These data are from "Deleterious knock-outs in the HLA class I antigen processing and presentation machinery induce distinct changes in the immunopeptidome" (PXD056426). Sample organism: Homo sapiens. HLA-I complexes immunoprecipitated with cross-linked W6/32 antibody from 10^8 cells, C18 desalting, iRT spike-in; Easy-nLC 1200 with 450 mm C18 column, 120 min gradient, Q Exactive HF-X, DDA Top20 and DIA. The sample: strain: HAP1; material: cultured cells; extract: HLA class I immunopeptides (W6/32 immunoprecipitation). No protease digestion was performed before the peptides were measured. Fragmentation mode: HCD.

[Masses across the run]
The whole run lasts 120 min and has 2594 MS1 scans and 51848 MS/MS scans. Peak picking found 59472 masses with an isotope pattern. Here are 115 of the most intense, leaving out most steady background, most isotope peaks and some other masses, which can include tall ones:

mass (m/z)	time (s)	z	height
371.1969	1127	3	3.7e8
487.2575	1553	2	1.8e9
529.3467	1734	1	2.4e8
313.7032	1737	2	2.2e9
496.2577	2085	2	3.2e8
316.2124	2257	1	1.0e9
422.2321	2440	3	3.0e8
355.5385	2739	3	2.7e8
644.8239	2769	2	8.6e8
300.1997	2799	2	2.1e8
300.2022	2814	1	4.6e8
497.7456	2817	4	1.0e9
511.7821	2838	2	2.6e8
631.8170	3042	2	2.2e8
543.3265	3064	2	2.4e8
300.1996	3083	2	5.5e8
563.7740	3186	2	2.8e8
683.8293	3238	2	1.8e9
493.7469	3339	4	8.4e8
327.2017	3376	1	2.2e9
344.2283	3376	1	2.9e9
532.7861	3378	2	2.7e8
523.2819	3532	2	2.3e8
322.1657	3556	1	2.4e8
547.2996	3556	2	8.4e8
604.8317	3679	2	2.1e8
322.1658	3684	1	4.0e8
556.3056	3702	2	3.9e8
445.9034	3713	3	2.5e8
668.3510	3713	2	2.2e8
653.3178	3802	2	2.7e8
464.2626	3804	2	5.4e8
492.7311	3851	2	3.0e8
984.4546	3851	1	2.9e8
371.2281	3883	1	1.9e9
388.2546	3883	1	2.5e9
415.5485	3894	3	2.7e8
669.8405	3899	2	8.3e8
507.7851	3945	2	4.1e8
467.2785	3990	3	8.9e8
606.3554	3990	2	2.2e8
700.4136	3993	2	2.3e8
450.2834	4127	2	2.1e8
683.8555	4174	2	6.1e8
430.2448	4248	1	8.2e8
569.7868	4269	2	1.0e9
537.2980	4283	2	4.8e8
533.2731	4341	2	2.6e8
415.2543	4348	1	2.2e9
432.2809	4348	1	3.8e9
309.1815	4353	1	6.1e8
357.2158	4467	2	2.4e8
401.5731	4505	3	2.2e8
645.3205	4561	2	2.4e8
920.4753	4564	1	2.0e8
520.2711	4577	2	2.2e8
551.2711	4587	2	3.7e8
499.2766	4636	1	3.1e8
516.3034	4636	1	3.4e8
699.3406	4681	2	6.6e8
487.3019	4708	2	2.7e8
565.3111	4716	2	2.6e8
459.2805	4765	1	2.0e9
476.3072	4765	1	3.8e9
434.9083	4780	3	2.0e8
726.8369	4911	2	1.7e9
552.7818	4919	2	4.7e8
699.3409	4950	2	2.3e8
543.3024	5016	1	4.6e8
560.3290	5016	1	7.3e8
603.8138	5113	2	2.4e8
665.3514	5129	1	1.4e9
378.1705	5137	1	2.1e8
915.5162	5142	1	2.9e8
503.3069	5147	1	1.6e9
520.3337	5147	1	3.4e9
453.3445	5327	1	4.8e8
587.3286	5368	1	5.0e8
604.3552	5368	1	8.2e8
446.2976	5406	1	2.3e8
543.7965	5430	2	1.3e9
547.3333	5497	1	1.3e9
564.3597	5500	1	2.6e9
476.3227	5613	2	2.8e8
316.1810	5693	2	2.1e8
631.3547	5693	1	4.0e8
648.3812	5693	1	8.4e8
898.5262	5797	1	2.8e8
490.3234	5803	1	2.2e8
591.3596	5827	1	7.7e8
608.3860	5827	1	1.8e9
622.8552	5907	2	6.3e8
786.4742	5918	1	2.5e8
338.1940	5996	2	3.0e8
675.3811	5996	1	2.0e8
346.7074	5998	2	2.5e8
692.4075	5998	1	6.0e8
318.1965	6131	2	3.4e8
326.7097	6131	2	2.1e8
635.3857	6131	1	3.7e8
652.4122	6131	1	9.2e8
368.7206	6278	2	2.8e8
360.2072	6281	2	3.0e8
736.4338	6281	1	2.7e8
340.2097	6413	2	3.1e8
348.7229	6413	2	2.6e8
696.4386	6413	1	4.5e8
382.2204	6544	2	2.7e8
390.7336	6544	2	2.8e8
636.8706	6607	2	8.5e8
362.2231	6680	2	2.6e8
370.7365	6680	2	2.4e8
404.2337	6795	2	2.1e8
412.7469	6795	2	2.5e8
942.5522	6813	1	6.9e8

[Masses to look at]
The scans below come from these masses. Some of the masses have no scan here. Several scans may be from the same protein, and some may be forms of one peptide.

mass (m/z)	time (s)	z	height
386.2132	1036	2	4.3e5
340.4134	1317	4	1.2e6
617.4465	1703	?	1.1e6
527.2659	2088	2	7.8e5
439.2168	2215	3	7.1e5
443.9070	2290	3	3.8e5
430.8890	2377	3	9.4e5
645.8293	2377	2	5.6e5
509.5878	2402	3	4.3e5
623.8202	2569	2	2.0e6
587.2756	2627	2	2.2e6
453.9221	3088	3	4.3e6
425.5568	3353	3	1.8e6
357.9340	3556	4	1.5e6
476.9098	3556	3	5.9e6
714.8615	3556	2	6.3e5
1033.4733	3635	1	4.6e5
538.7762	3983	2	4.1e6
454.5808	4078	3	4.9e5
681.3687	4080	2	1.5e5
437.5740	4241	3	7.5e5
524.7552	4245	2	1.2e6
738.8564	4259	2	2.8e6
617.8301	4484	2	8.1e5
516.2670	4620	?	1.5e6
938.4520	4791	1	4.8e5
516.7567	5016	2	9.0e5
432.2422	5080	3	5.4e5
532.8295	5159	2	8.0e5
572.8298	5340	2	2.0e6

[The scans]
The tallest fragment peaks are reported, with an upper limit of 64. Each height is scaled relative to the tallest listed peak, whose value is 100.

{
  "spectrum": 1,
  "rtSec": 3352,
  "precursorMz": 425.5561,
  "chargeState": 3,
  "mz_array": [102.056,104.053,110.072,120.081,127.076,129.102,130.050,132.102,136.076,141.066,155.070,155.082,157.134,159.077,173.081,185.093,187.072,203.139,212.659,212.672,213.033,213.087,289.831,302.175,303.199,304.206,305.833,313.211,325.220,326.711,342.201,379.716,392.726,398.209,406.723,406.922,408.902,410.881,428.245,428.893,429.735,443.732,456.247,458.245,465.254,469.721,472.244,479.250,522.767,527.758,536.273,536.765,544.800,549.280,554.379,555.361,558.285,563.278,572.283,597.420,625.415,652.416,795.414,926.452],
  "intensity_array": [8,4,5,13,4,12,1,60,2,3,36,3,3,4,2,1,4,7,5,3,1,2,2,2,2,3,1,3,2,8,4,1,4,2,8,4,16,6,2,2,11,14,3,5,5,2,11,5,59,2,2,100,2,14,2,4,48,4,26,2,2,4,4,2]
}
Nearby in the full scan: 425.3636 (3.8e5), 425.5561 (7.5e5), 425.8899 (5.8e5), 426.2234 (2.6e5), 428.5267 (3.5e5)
Proposed peptide: GEARLREMEAL (firm)
Protein: Lysine-specific demethylase 5B (KDM5B, Q9UGL1)
Annotation: y1 (132.102), y2 (203.139), y9²⁺ (544.800), b2 (187.072), b6²⁺ (342.201), b7²⁺ (406.723), b8²⁺ (472.244), b9²⁺ (536.765), b10²⁺ (572.283), b7-NH3 (795.414), b7-NH3²⁺ (398.209), b8-NH3 (926.452), b9-H2O²⁺ (527.758), b10-H2O²⁺ (563.278), a2 (159.077), immonium E (102.056), immonium M (104.053)

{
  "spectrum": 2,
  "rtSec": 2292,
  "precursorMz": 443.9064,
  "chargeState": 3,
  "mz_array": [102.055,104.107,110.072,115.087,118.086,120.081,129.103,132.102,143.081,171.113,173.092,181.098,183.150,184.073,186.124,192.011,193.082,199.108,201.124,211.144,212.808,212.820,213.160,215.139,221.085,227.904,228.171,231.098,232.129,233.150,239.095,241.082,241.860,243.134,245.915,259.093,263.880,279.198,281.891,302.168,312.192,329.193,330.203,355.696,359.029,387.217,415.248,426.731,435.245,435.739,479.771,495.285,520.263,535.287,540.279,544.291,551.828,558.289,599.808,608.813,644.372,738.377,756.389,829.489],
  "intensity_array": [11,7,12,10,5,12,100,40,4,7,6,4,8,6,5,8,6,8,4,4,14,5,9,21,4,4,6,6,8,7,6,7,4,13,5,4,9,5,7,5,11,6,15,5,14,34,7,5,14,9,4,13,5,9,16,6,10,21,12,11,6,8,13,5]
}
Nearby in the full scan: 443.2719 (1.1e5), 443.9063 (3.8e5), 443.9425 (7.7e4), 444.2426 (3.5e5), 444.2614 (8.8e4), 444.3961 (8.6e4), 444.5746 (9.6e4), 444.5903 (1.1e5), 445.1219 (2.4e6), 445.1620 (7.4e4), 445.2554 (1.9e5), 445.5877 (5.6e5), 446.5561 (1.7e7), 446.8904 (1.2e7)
Proposed peptide: LEEEGKQREVL (firm)
Protein: Cingulin (CGN, Q9P2M7)
Annotation: y1 (132.102), y5 (644.372), y7 (829.489), y7²⁺ (415.248), y8²⁺ (479.771), y9²⁺ (544.291), y10²⁺ (608.813), b2 (243.134), b10²⁺ (599.808), y2-H2O (213.160), y9-H2O²⁺ (535.287), a2 (215.139), immonium E (102.055)

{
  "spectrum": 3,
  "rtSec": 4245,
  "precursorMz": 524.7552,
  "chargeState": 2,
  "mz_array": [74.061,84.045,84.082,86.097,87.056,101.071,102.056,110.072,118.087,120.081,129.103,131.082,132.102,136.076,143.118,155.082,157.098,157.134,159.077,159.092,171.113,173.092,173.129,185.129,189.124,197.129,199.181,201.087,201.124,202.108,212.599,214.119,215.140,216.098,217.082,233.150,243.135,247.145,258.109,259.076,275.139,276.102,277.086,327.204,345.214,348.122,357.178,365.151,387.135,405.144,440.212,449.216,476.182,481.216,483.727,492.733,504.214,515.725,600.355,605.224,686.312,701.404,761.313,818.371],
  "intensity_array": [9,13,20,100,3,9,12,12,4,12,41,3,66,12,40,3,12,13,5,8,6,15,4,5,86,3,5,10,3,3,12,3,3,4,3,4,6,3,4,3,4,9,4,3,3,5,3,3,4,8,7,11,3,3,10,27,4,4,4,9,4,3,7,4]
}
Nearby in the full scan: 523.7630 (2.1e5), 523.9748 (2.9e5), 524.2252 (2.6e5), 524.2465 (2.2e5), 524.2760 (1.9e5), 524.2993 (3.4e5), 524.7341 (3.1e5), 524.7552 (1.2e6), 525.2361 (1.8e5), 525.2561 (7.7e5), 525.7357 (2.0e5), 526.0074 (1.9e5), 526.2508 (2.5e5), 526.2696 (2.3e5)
Proposed peptide: AEM[+15.9949]QEVGVGL (firm)
Protein: Histone-lysine N-methyltransferase SMYD3 (SMYD3, Q9H7B4)
Annotation: y1 (132.102), y2 (189.124), y4 (345.214), b2 (201.087), b3 (348.122), b4 (476.182), b5 (605.224), b7 (761.313), y2-H2O (171.113), y4-H2O (327.204), a2 (173.092), internal VG-CO (129.103), internal VG (157.098), internal GVG (214.119), internal QE (258.109), internal EM[+15.9949]-H2O (259.076), internal M[+15.9949]Q (276.102), internal EM[+15.9949] (277.086), internal QEV (357.178), internal EM[+15.9949]Q-H2O (387.135), internal EM[+15.9949]Q (405.144), internal M[+15.9949]QEV (504.214), immonium E-H2O (84.045), immonium L/I (86.097), immonium Q (101.071), immonium E (102.056)

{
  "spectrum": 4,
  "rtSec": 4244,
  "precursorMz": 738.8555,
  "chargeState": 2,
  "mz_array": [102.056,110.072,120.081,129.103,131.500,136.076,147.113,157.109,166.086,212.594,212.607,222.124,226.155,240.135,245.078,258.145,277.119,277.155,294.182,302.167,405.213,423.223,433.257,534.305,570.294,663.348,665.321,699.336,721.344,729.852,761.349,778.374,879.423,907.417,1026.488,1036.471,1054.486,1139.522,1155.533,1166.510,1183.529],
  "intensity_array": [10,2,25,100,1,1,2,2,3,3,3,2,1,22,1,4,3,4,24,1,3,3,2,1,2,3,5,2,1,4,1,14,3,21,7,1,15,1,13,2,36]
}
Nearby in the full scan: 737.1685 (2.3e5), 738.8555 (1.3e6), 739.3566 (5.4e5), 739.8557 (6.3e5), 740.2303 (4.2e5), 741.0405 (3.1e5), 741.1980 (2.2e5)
Proposed peptide: RLYTEDEFEKF (firm)
Protein: ATP-dependent RNA helicase DHX33 (DHX33, Q9H6R0)
Annotation: y1 (166.086), y2 (294.182), y3 (423.223), y4 (570.294), y5 (699.336), b3 (433.257), b4 (534.305), b5 (663.348), b6 (778.374), b7 (907.417), b8 (1054.486), b9 (1183.529), y2-NH3 (277.155), y3-H2O (405.213), b6-NH3 (761.349), b8-H2O (1036.471), b9-NH3 (1166.510), a7 (879.423), a8 (1026.488), a9 (1155.533), prec-H2O²⁺ (729.852), internal EK-H2O (240.135), internal ED (245.078), internal EK (258.145), internal EF (277.119), immonium E (102.056), immonium F (120.081), immonium Y (136.076)

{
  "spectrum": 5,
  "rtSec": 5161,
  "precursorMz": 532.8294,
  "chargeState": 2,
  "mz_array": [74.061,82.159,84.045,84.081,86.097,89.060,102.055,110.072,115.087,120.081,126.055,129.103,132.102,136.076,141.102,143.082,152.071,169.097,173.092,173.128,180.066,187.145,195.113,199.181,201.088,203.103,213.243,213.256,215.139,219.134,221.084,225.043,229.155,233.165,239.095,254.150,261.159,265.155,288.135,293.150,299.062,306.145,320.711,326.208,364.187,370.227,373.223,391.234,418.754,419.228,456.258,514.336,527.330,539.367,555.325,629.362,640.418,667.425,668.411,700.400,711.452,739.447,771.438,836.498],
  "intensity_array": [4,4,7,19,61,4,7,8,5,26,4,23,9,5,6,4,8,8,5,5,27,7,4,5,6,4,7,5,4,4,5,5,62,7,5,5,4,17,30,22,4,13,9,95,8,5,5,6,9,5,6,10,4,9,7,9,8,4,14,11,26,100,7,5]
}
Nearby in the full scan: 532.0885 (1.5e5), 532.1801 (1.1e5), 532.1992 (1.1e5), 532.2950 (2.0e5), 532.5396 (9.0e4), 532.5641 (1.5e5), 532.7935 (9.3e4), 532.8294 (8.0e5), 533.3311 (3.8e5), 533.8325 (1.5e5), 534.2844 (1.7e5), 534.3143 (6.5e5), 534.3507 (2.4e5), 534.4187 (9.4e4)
Proposed peptide: AEVRVIAPPL (firm)
Protein: Leucine-rich repeat-containing protein 20 (LRRC20, Q8TCA0)
Annotation: y1 (132.102), y2 (229.155), y3 (326.208), b2 (201.088), b4 (456.258), b5 (555.325), b6 (668.411), b7 (739.447), b7²⁺ (370.227), b8 (836.498), b8²⁺ (418.754), a2 (173.092), a5 (527.330), a6 (640.418), a7 (711.452), internal AP-CO (141.102), internal AP (169.097), internal PP (195.113), immonium E-H2O (84.045), immonium L/I (86.097), immonium E (102.055)

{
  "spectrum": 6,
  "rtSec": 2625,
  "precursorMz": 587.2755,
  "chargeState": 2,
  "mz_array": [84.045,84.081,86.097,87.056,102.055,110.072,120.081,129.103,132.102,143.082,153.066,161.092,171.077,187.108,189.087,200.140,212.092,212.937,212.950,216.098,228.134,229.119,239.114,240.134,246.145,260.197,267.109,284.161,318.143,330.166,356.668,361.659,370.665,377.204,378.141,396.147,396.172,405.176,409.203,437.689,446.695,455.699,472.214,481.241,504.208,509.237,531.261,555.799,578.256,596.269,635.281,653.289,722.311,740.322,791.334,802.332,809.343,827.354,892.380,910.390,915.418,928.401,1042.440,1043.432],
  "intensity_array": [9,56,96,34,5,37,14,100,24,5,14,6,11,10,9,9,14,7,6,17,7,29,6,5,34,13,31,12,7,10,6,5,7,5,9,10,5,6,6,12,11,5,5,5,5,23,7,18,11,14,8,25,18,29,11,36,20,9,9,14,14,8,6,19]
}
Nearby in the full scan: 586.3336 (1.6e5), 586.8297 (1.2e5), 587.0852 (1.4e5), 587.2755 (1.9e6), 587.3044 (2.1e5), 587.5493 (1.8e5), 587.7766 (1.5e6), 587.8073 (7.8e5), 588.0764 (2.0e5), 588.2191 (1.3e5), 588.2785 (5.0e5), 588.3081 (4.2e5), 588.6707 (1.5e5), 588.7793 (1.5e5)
Proposed peptide: HEELSGSSTNL (firm)
Protein: Homeobox protein Meis2 (MEIS2, O14770)
Annotation: y1 (132.102), y2 (246.145), b2 (267.109), b4 (509.237), b5 (596.269), b6 (653.289), b7 (740.322), b7²⁺ (370.665), b8 (827.354), b9 (928.401), b10 (1042.440), y2-H2O (228.134), y2-NH3 (229.119), y3-NH3 (330.166), b3-H2O (378.141), b6-H2O (635.281), b6-H2O²⁺ (318.143), b7-H2O (722.311), b7-H2O²⁺ (361.659), b8-H2O (809.343), b8-H2O²⁺ (405.176), b9-H2O (910.390), b9-H2O²⁺ (455.699), a2 (239.114), a4 (481.241), internal ST-CO (161.092), internal ST-H2O (171.077), internal ST (189.087), internal TN (216.098), immonium E-H2O (84.045), immonium L/I (86.097), immonium N (87.056), immonium E (102.055), immonium H (110.072)

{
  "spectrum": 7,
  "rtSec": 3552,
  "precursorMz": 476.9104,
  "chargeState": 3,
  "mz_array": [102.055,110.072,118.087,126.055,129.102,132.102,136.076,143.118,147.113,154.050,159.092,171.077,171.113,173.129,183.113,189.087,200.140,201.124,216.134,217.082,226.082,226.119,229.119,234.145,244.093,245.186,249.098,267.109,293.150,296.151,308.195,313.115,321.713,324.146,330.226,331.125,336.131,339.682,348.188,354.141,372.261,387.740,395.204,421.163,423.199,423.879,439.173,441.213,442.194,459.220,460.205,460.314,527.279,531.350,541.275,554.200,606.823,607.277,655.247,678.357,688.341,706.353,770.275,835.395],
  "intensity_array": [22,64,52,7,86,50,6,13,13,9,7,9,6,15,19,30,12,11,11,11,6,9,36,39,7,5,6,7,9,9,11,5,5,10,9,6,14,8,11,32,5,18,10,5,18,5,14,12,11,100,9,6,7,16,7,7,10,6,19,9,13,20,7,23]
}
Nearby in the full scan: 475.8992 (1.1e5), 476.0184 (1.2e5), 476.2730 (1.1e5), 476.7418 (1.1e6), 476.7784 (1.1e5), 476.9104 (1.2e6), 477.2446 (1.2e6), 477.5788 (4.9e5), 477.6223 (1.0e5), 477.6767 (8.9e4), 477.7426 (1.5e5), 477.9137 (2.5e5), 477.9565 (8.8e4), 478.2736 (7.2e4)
Proposed peptide: SEHWDDKAKSLL (firm)
Protein: Lysine-specific demethylase 5B (KDM5B, Q9UGL1)
Annotation: y1 (132.102), y2 (245.186), y4 (460.314), y5 (531.350), y6²⁺ (330.226), y7²⁺ (387.740), y10²⁺ (606.823), b2 (217.082), b3 (354.141), b5 (655.247), b6 (770.275), y6-NH3²⁺ (321.713), b3-H2O (336.131), a2 (189.087), internal HWD (439.173), internal HWDD (554.200), immonium E (102.055), immonium H (110.072), immonium W (159.092)

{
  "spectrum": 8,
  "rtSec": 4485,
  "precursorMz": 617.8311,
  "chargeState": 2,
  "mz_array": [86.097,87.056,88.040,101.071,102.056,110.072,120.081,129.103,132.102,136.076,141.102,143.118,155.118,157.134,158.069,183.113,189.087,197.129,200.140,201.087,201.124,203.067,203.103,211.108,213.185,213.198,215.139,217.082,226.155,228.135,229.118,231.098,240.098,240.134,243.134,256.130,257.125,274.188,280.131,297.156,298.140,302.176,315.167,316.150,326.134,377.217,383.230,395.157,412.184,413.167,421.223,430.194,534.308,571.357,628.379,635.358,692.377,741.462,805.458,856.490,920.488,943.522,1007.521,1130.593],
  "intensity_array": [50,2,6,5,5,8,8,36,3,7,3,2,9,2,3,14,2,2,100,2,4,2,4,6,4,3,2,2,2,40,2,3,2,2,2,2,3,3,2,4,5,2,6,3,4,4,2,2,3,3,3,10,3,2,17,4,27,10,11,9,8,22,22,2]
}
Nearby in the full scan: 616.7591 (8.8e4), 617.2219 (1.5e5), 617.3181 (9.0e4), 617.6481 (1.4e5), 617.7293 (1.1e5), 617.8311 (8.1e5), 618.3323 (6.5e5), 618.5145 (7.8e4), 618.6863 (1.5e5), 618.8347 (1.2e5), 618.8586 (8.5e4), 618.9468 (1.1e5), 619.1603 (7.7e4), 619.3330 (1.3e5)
Proposed peptide: NLSDIGTIM[+15.9949]RV (firm)
Protein: Histone-lysine N-methyltransferase, H3 lysine-79 specific (DOT1L, Q8TEK3)
Annotation: y2 (274.188), y3 (421.223), y4 (534.308), y5 (635.358), y6 (692.377), y7 (805.458), y8 (920.488), y9 (1007.521), b2 (228.135), b3 (315.167), b4 (430.194), y5-CH4SO (571.357), y6-CH4SO (628.379), y7-CH4SO (741.462), y8-CH4SO (856.490), y9-CH4SO (943.522), b2-NH3 (211.108), b3-H2O (297.156), b3-NH3 (298.140), b4-H2O (412.184), b4-NH3 (413.167), a1 (87.056), a2 (200.140), internal LS-H2O (183.113), internal TI-H2O (197.129), internal LS (201.124), internal SD (203.067), internal TI (215.139), internal DI (229.118), internal LSD (316.150), immonium L/I (86.097), immonium D (88.040)

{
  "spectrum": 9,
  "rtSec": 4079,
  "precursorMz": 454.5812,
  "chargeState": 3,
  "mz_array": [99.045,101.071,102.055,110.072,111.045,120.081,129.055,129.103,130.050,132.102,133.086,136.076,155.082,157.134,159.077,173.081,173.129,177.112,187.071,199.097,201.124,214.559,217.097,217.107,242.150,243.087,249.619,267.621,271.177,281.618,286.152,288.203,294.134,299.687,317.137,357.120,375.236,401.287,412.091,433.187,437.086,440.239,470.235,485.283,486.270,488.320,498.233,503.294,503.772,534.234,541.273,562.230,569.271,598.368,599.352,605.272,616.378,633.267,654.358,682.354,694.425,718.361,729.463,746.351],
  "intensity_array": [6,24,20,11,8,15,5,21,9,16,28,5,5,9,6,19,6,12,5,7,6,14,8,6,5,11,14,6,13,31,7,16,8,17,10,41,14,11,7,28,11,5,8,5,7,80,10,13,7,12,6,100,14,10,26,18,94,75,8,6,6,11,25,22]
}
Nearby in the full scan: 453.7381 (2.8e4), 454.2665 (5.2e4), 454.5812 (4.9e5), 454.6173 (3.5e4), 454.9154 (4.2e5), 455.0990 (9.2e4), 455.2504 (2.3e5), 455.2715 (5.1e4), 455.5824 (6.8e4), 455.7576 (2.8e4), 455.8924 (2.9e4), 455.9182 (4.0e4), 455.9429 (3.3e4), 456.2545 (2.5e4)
Proposed peptide: REM[+15.9949]EALQSLRL (firm)
Protein: Lysine-specific demethylase 5B (KDM5B, Q9UGL1)
Annotation: y1 (132.102), y2 (288.203), y3 (401.287), y4 (488.320), y5 (616.378), y6 (729.463), b2 (286.152), b3 (433.187), b3²⁺ (217.097), b4 (562.230), b4²⁺ (281.618), b5 (633.267), b5²⁺ (317.137), b6 (746.351), y2-NH3 (271.177), y5-H2O (598.368), y5-NH3 (599.352), y5-H2O²⁺ (299.687), b4-CH4SO (498.233), b5-CH4SO (569.271), b6-CH4SO (682.354), a4 (534.234), a5 (605.272), a6 (718.361), internal SL-CO (173.129), internal SL (201.124), internal LQ (242.150), internal QSLR (485.283), immonium Q (101.071), immonium E (102.055)

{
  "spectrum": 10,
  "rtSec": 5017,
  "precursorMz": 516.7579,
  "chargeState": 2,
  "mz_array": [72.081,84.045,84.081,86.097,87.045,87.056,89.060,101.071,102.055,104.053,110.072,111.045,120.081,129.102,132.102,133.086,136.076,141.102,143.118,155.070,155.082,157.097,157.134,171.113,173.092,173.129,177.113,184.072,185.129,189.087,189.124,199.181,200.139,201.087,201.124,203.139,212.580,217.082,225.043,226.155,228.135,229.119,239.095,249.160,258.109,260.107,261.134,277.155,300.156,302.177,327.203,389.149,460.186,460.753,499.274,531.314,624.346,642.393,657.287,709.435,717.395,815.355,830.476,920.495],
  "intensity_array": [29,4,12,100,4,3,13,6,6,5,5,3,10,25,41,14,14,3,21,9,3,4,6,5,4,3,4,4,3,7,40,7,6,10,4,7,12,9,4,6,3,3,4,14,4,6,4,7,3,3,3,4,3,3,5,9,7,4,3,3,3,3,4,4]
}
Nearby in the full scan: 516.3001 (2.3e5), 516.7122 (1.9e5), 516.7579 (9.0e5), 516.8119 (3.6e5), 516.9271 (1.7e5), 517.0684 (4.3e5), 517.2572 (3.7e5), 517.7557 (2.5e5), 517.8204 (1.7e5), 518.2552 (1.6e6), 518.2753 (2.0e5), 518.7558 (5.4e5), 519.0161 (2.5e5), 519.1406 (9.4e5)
Relative to scan 3, this peptide measures about 15.99 Da lighter. Shared peaks include scan 3's b2, y1 and y2. Moved by the same mass: scan 3's b4 to 460.186.
Proposed peptide: AEMQEVGVGL (good)
Protein: Histone-lysine N-methyltransferase SMYD3 (SMYD3, Q9H7B4)
Annotation: y1 (132.102), y2 (189.124), b2 (201.087), b4 (460.186), y2-H2O (171.113), y4-H2O (327.203), a2 (173.092), internal EMQ (389.149), immonium V (72.081), immonium E-H2O (84.045), immonium L/I (86.097), immonium Q (101.071), immonium E (102.055), immonium M (104.053)

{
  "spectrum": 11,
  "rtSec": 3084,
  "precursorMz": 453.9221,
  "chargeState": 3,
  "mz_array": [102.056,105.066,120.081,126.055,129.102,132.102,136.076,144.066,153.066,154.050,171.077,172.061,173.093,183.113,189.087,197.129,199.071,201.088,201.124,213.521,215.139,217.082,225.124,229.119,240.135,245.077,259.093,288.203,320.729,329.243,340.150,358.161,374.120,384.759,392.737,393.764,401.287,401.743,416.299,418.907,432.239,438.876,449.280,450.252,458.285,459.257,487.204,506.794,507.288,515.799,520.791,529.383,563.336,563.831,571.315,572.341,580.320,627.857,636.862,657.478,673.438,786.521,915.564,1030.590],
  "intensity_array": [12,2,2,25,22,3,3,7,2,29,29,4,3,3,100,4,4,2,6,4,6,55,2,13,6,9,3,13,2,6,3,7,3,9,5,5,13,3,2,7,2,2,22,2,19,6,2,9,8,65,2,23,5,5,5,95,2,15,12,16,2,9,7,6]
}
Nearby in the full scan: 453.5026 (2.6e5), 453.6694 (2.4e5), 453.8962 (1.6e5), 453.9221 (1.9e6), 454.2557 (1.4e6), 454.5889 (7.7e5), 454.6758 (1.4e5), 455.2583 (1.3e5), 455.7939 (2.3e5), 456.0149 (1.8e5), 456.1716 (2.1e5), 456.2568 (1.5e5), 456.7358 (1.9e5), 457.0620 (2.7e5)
Proposed peptide: SELDEEKKIRL (firm)
Protein: SH3 domain-containing kinase-binding protein 1 (SH3KBP1, Q96B97)
Annotation: y1 (132.102), y2 (288.203), y3 (401.287), y4 (529.383), y5 (657.478), y5²⁺ (329.243), y6 (786.521), y6²⁺ (393.764), y7 (915.564), y7²⁺ (458.285), y8 (1030.590), y8²⁺ (515.799), y9²⁺ (572.341), y10²⁺ (636.862), b2 (217.082), y5-NH3²⁺ (320.729), y6-H2O²⁺ (384.759), y7-H2O²⁺ (449.280), y8-H2O²⁺ (506.794), y8-NH3²⁺ (507.288), y9-H2O²⁺ (563.336), y9-NH3²⁺ (563.831), y10-H2O²⁺ (627.857), b2-H2O (199.071), a2 (189.087), internal LD-CO (201.124), internal LD (229.119), internal DE (245.077), internal EE (259.093), internal ELD-H2O (340.150), internal ELD (358.161), internal DEE (374.120), internal ELDE (487.204), immonium E (102.056)

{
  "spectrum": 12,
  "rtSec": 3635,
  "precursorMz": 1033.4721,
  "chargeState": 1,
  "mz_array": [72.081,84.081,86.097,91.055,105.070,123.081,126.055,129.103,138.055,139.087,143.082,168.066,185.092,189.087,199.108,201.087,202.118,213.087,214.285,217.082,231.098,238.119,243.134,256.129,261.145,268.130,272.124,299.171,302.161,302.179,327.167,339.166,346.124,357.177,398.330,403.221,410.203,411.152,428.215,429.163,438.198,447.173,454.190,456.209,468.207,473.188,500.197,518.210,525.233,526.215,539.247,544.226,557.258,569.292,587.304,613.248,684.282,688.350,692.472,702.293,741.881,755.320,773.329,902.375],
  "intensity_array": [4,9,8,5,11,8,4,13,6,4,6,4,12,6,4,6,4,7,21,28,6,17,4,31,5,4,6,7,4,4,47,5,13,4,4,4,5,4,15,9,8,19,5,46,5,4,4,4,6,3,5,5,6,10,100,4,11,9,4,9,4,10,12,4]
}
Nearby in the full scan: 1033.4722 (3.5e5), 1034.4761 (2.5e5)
Proposed peptide: SEETPSAAEL (firm)
Protein: Lysine-specific demethylase 5B (KDM5B, Q9UGL1)
Annotation: y2 (261.145), y4 (403.221), y6 (587.304), y7 (688.350), b2 (217.082), b3 (346.124), b4 (447.173), b5 (544.226), b7 (702.293), b8 (773.329), b9 (902.375), y2-H2O (243.134), y6-H2O (569.292), b5-H2O (526.215), b6-H2O (613.248), b7-H2O (684.282), b8-H2O (755.320), a2 (189.087), internal PSA-H2O (238.119), internal PSA (256.129), internal AAE (272.124), internal PSAA (327.167), internal TPSA (357.177), internal PSAAE (456.209), immonium L/I (86.097)

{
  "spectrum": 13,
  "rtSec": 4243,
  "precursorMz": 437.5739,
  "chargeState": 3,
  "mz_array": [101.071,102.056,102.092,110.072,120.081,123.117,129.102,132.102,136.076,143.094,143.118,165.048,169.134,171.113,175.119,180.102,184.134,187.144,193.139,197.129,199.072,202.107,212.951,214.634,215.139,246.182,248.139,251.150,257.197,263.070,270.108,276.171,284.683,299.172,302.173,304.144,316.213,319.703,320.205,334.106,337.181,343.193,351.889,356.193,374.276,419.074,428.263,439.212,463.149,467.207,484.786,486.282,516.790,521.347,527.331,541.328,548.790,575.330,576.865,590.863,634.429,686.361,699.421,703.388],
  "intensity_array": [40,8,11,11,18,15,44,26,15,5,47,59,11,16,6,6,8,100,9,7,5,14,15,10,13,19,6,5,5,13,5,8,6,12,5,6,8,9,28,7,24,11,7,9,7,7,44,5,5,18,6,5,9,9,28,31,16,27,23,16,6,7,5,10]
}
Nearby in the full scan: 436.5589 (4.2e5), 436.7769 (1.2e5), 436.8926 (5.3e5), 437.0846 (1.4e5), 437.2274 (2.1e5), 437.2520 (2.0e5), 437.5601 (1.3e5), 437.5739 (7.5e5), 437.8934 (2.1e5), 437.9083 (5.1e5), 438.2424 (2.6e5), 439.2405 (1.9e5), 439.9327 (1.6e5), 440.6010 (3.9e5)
Proposed peptide: TLM[+15.9949]DAELFKKV (firm)
Protein: Ral guanine nucleotide dissociation stimulator (RALGDS, Q12967) (or a close relative)
Annotation: y2 (246.182), y3 (374.276), y4 (521.347), y5 (634.429), y9²⁺ (548.790), b2 (215.139), y9-CH4SO²⁺ (516.790), b2-H2O (197.129), a2 (187.144), immonium E (102.056), immonium F (120.081)

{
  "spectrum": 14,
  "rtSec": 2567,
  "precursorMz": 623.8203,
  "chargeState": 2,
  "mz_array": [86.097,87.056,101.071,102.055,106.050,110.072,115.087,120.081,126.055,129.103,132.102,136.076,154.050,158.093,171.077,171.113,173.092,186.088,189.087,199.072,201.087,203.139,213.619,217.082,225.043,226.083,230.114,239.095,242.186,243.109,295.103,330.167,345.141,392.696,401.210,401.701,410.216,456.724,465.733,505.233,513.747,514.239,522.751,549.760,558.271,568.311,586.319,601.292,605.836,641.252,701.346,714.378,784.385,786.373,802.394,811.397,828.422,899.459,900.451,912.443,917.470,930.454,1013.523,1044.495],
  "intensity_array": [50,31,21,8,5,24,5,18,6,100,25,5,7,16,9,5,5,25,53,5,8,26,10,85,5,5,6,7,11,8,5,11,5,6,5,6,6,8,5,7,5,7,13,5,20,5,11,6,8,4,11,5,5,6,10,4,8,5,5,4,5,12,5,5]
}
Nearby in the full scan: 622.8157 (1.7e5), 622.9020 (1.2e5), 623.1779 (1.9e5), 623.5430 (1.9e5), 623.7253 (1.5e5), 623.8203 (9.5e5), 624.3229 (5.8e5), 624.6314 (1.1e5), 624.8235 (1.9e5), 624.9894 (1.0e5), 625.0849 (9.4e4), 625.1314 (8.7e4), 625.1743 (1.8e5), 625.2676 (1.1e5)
Proposed peptide: SELKQDTQNAL (firm)
Protein: Trafficking protein particle complex subunit 11 (TRAPPC11, Q7Z392)
Annotation: y1 (132.102), y2 (203.139), y8 (917.470), b2 (217.082), b3 (330.167), b5 (586.319), b6 (701.346), b7 (802.394), b7²⁺ (401.701), b8 (930.454), b8²⁺ (465.733), b9 (1044.495), b9²⁺ (522.751), b10²⁺ (558.271), y8-H2O (899.459), y8-NH3 (900.451), y9-NH3 (1013.523), b2-H2O (199.072), b5-H2O (568.311), b7-H2O (784.385), b7-H2O²⁺ (392.696), b8-H2O (912.443), b8-H2O²⁺ (456.724), b9-H2O²⁺ (513.747), b9-NH3²⁺ (514.239), b10-NH3²⁺ (549.760), a2 (189.087), internal NA-CO (158.093), internal NA (186.088), internal TQ (230.114), internal LK (242.186), internal QN (243.109), internal QDT (345.141), immonium L/I (86.097), immonium N (87.056), immonium Q (101.071), immonium E (102.055)

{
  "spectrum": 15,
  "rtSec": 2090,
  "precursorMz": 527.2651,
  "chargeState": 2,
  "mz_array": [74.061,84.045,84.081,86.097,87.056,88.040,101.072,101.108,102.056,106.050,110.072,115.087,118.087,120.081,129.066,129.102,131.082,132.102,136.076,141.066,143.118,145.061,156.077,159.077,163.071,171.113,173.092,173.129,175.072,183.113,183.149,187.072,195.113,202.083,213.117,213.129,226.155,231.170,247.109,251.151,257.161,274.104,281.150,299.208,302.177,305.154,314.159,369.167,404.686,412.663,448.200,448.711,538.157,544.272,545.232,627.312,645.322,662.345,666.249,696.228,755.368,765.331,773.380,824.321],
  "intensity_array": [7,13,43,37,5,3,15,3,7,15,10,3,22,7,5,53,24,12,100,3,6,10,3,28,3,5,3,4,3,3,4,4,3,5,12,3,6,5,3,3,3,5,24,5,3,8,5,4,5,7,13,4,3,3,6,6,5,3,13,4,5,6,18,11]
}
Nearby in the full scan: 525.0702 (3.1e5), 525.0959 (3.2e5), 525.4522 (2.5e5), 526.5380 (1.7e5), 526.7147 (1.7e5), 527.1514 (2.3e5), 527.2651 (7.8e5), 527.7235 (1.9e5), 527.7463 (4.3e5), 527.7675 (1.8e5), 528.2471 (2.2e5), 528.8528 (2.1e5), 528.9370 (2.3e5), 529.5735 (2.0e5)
Proposed peptide: KQADTTQYV (firm)
Protein: Platelet-derived growth factor receptor alpha (PDGFRA, P16234)
Annotation: y1 (118.087), y2 (281.150), b2 (257.161), b5 (544.272), b6 (645.322), b7 (773.380), b6-H2O (627.312), b6-H2O²⁺ (314.159), b7-H2O (755.368), a1 (101.108), immonium T (74.061), immonium Q-NH3 (84.045), immonium K-NH3 (84.081), immonium D (88.040), immonium Q (101.072), immonium Y (136.076)

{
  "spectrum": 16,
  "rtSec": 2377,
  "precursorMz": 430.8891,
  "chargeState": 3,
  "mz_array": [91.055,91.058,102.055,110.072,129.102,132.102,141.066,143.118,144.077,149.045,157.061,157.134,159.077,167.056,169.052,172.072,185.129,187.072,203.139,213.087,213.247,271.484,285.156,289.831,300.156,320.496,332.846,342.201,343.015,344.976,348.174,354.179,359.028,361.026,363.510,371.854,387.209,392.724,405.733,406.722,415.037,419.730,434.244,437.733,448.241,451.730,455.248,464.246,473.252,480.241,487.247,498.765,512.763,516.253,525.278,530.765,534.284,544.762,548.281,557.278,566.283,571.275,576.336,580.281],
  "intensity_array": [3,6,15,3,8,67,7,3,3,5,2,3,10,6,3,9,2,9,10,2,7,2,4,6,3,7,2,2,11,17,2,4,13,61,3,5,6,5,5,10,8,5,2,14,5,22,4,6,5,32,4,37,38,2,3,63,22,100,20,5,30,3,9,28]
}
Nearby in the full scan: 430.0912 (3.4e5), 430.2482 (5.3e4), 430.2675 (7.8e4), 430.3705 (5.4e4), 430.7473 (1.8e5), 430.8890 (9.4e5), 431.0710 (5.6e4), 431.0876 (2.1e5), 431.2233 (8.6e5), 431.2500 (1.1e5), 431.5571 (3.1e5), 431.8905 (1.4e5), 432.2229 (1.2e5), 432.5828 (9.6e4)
Relative to scan 1, the neutral mass is about 16.00 Da heavier. Recurring here: that scan's b2, b6²⁺, b7²⁺, y1 and y2. Shifted by that mass, divided by the ion's charge: scan 1's b8²⁺ to 480.241, b9²⁺ to 544.762, b10²⁺ to 580.281.
Proposed peptide: GEARLREM[+15.9949]EAL (firm)
Protein: Lysine-specific demethylase 5B (KDM5B, Q9UGL1)
Annotation: y1 (132.102), y2 (203.139), b2 (187.072), b6²⁺ (342.201), b7²⁺ (406.722), b8²⁺ (480.241), b9²⁺ (544.762), b10²⁺ (580.281), y2-H2O (185.129), b10-H2O²⁺ (571.275), a2 (159.077), immonium E (102.055)

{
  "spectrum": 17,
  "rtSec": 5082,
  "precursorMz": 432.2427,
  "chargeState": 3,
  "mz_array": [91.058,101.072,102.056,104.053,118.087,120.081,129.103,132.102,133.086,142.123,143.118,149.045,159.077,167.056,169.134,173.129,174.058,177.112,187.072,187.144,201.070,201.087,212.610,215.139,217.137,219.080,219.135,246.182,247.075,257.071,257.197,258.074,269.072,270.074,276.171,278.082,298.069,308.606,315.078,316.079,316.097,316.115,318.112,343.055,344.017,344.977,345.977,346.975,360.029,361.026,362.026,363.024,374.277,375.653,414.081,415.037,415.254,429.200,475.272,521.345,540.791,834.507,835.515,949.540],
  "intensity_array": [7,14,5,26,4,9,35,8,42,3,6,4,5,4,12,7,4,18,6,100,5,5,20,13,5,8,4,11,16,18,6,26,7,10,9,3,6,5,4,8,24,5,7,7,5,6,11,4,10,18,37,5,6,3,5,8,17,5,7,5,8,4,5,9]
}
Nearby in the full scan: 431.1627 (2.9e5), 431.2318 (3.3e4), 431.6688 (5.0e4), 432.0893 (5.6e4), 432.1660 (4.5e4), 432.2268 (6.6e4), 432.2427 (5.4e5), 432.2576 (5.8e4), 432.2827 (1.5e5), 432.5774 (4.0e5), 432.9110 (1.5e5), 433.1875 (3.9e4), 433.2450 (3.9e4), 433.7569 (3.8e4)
Relative to scan 13, the neutral mass is about 15.99 Da lighter. The peaks in common include that scan's b2, y2, y3 and y4. Shifted by that mass, divided by the ion's charge: that scan's y9²⁺ to 540.791.
Proposed peptide: TLMDAELFKKV (firm)
Protein: Ral guanine nucleotide dissociation stimulator (RALGDS, Q12967) (or a close relative)
Annotation: y1 (118.087), y2 (246.182), y3 (374.277), y4 (521.345), y7 (834.507), y8 (949.540), y8²⁺ (475.272), y9²⁺ (540.791), b2 (215.139), a2 (187.144), internal DAE (316.115), internal MDA (318.112), internal DAEL (429.200), immonium E (102.056), immonium M (104.053), immonium F (120.081)

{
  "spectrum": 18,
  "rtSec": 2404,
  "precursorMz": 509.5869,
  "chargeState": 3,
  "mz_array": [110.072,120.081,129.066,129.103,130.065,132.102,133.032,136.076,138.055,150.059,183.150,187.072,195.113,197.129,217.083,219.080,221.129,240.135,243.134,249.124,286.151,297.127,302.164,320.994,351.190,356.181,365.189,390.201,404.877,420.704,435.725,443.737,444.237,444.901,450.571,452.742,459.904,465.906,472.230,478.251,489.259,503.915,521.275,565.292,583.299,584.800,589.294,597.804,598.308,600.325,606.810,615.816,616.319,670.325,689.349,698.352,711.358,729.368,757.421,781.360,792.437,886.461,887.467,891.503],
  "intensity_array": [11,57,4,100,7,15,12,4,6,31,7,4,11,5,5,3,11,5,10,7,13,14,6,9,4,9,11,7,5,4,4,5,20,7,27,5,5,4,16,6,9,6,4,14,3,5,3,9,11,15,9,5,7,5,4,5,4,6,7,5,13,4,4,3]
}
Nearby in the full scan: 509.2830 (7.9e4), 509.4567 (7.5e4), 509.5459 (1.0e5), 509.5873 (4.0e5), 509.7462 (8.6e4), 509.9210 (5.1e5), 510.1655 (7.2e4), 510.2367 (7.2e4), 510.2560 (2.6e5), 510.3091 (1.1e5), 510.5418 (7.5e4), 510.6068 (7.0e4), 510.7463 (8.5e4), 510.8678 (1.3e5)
Proposed peptide: REWKEQGSKTFM (firm)
Protein: Delta(24)-sterol reductase (DHCR24, Q15392)
Annotation: y1 (150.059), y2 (297.127), y6 (670.325), b2 (286.151), b3 (472.230), b4 (600.325), b5 (729.368), b5²⁺ (365.189), b9²⁺ (565.292), b10²⁺ (615.816), b11²⁺ (689.349), y7-NH3 (781.360), b4-NH3 (583.299), b5-H2O (711.358), b5-H2O²⁺ (356.181), b6-NH3²⁺ (420.704), b10-H2O²⁺ (606.810), a3 (444.237), prec-NH3³⁺ (503.915), immonium F (120.081), b10²⁺ iso1 (616.319)

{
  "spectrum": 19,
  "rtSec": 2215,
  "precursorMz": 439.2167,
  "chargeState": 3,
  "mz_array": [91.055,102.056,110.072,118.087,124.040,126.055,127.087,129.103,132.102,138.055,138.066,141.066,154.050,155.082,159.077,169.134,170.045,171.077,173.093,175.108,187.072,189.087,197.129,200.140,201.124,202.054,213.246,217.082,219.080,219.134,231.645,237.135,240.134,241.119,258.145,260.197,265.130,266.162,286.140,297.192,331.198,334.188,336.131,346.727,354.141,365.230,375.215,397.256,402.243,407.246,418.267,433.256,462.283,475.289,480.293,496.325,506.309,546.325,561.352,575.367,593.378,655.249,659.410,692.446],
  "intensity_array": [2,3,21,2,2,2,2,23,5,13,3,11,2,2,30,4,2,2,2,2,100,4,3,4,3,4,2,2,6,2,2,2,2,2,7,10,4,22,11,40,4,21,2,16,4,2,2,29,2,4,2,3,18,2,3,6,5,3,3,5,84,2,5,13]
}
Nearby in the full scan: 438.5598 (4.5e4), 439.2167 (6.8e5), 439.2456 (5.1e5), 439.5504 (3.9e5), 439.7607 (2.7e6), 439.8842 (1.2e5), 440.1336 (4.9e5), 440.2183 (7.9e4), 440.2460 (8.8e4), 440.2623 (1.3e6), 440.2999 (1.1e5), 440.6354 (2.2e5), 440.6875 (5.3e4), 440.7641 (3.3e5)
Compared with scan 7, this peptide measures about 113.08 Da lighter. The peaks in common include scan 7's b2, b3, b5 and y1. Moved by the same mass, divided by the ion's charge: that scan's y5 to 418.267 (y4 here), y7²⁺ to 331.198 (y6²⁺ here).
Proposed peptide: SEHWDDKAKSL (good)
Protein: Lysine-specific demethylase 5B (KDM5B, Q9UGL1)
Annotation: y1 (132.102), y2 (219.134), y4 (418.267), y6²⁺ (331.198), b2 (217.082), b3 (354.141), b5 (655.249), y2-H2O (201.124), b3-H2O (336.131), a2 (189.087), immonium E (102.056), immonium H (110.072)

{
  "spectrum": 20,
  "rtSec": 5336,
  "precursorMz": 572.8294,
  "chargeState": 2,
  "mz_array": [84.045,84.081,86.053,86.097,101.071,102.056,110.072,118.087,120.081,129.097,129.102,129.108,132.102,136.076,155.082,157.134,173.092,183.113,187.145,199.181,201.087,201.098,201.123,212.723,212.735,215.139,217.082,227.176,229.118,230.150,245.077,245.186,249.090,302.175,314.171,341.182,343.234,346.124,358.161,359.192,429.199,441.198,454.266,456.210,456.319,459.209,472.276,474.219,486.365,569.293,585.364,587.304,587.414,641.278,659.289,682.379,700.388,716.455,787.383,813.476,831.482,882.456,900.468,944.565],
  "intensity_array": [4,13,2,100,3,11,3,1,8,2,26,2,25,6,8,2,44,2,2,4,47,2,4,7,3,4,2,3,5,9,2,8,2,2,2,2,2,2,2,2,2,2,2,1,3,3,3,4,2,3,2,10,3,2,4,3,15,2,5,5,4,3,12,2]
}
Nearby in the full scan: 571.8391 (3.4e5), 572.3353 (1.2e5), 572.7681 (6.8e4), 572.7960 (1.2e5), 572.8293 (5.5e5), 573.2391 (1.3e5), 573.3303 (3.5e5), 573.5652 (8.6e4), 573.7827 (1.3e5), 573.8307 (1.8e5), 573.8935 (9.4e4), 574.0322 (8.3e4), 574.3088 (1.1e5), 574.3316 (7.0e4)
Proposed peptide: AELDETKIIL (firm)
Protein: Synaptobrevin homolog YKT6 (YKT6, O15498)
Annotation: y1 (132.102), y2 (245.186), y4 (486.365), y5 (587.414), y6 (716.455), y7 (831.482), y8 (944.565), b2 (201.087), b3 (314.171), b4 (429.199), b6 (659.289), b7 (787.383), b8 (900.468), y2-H2O (227.176), y7-H2O (813.476), b6-H2O (641.278), b8-H2O (882.456), a2 (173.092), internal LD-CO (201.123), internal DE-CO (217.082), internal LD (229.118), internal TK (230.150), internal DE (245.077), internal ETK-H2O (341.182), internal TKI (343.234), internal DET (346.124), internal ELD (358.161), internal ETK (359.192), internal TKII (456.319), internal LDET (459.209), internal ETKI (472.276), internal DETK (474.219), immonium E-H2O (84.045), immonium K-NH3 (84.081), immonium L/I (86.097), immonium E (102.056)

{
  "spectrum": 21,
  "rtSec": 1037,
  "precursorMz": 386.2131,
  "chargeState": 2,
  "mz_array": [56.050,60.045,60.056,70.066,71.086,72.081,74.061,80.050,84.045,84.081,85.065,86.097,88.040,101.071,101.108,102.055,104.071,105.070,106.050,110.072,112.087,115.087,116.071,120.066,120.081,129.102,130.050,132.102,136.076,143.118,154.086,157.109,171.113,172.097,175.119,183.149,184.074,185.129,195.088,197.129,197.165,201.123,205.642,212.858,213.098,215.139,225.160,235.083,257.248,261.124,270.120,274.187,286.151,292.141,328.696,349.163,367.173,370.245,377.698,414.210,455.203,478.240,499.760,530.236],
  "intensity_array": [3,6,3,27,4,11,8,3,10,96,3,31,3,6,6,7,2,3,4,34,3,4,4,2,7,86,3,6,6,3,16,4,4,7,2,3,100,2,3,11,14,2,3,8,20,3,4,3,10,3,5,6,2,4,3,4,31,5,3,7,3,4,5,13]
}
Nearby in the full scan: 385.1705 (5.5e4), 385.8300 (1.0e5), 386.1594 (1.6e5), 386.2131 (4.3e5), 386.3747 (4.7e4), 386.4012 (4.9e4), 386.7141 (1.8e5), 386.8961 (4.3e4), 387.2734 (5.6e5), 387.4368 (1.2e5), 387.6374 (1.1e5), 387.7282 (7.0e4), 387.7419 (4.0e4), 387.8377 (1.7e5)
Proposed peptide: no peptide assigned

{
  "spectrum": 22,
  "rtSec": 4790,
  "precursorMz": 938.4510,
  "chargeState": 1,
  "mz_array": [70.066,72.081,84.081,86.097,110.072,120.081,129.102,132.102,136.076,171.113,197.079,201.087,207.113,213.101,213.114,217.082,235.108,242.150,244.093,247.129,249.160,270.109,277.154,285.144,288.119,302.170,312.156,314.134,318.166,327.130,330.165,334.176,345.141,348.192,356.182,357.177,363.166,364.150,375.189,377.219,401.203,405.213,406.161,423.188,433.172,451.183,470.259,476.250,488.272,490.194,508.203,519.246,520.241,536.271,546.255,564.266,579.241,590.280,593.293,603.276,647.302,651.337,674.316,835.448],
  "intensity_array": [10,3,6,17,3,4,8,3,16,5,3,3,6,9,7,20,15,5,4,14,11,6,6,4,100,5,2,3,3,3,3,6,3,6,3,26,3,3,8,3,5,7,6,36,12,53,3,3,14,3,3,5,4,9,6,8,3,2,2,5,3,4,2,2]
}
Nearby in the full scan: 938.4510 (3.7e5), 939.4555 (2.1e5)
Proposed peptide: SEAYIGADI (firm)
Protein: Cell division cycle protein 16 homolog (CDC16, Q13042)
Annotation: y1 (132.102), y2 (247.129), y3 (318.166), y4 (375.189), y5 (488.272), y6 (651.337), b2 (217.082), b3 (288.119), b4 (451.183), b5 (564.266), y4-H2O (357.177), y5-H2O (470.259), b4-H2O (433.172), b5-H2O (546.255), b6-H2O (603.276), b7-H2O (674.316), a4 (423.188), a5 (536.271), internal IG (171.113), internal EA (201.087), internal AY-CO (207.113), internal AY (235.108), internal IGA (242.150), internal GAD (244.093), internal YI-CO (249.160), internal YI (277.154), internal YIG (334.176), internal AYI (348.192), internal EAY (364.150), internal AYIG (405.213), immonium L/I (86.097), immonium Y (136.076)

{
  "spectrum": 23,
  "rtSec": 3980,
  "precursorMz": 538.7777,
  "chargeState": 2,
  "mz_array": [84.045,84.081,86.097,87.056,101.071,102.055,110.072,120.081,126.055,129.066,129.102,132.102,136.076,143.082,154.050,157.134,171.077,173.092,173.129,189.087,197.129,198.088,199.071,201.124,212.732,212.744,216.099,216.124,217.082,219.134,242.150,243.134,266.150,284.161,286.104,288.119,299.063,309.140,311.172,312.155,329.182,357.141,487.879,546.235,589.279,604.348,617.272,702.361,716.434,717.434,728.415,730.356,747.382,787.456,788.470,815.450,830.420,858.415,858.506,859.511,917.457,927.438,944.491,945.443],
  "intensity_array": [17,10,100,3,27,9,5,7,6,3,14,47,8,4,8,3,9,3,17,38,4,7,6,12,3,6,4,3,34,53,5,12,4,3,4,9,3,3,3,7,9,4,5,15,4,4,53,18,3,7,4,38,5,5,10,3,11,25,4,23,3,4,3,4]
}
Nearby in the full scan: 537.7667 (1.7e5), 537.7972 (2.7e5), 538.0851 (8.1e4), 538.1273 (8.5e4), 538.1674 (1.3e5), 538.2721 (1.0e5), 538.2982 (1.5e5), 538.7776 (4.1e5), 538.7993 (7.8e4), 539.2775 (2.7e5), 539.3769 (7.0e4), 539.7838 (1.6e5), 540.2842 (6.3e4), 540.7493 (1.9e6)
Proposed peptide: REMEALQSL (firm)
Protein: Lysine-specific demethylase 5B (KDM5B, Q9UGL1)
Annotation: y1 (132.102), y2 (219.134), b4 (546.235), b5 (617.272), b5²⁺ (309.140), b6 (730.356), b7 (858.415), b8 (945.443), y2-H2O (201.124), y3-H2O (329.182), b8-H2O (927.438), a5 (589.279), a6 (702.361), a7 (830.420), a8 (917.457), internal QS-H2O (198.088), internal QS (216.099), internal LQ (242.150), immonium E-H2O (84.045), immonium L/I (86.097), immonium Q (101.071), immonium E (102.055)

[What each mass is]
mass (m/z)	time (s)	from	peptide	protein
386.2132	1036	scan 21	unknown	-
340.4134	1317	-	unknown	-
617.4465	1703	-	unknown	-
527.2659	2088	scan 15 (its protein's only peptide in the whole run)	KQADTTQYV	PDGFRA (rests on one peptide)
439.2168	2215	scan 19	SEHWDDKAKSL	KDM5B
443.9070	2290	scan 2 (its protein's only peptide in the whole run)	LEEEGKQREVL	CGN (rests on one peptide)
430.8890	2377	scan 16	GEARLREM[+15.9949]EAL	KDM5B
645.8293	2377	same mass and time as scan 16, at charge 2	GEARLREM[+15.9949]EAL	KDM5B
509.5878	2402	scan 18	REWKEQGSKTFM	DHCR24
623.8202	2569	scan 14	SELKQDTQNAL	TRAPPC11
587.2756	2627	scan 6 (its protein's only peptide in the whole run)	HEELSGSSTNL	MEIS2 (rests on one peptide)
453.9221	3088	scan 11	SELDEEKKIRL	SH3KBP1
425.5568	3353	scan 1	GEARLREMEAL	KDM5B
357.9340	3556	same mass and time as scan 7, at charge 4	SEHWDDKAKSLL	KDM5B
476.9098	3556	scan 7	SEHWDDKAKSLL	KDM5B
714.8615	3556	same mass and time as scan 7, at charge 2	SEHWDDKAKSLL	KDM5B
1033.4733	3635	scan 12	SEETPSAAEL	KDM5B
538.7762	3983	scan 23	REMEALQSL	KDM5B
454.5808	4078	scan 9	REM[+15.9949]EALQSLRL	KDM5B
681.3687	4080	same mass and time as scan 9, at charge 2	REM[+15.9949]EALQSLRL	KDM5B
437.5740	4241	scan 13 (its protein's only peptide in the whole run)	TLM[+15.9949]DAELFKKV	RALGDS (or a close relative) (rests on one peptide)
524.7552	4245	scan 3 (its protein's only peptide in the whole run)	AEM[+15.9949]QEVGVGL	SMYD3 (rests on one peptide)
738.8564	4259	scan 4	RLYTEDEFEKF	DHX33
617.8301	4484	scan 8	NLSDIGTIM[+15.9949]RV	DOT1L
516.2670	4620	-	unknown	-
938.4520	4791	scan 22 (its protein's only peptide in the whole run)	SEAYIGADI	CDC16 (rests on one peptide)
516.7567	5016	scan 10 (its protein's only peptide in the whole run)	AEMQEVGVGL	SMYD3 (rests on one peptide)
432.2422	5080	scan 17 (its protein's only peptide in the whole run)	TLMDAELFKKV	RALGDS (or a close relative) (rests on one peptide)
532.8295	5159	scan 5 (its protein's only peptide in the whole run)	AEVRVIAPPL	LRRC20 (rests on one peptide)
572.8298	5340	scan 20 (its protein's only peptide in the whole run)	AELDETKIIL	YKT6 (rests on one peptide)

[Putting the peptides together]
- Scans 1, 7, 9, 12, 16, 19 and 23: 6 peptides of Lysine-specific demethylase 5B (KDM5B, Q9UGL1). These scans cover residues 881-890, 968-979 and 1146-1161 of its 1544 residues.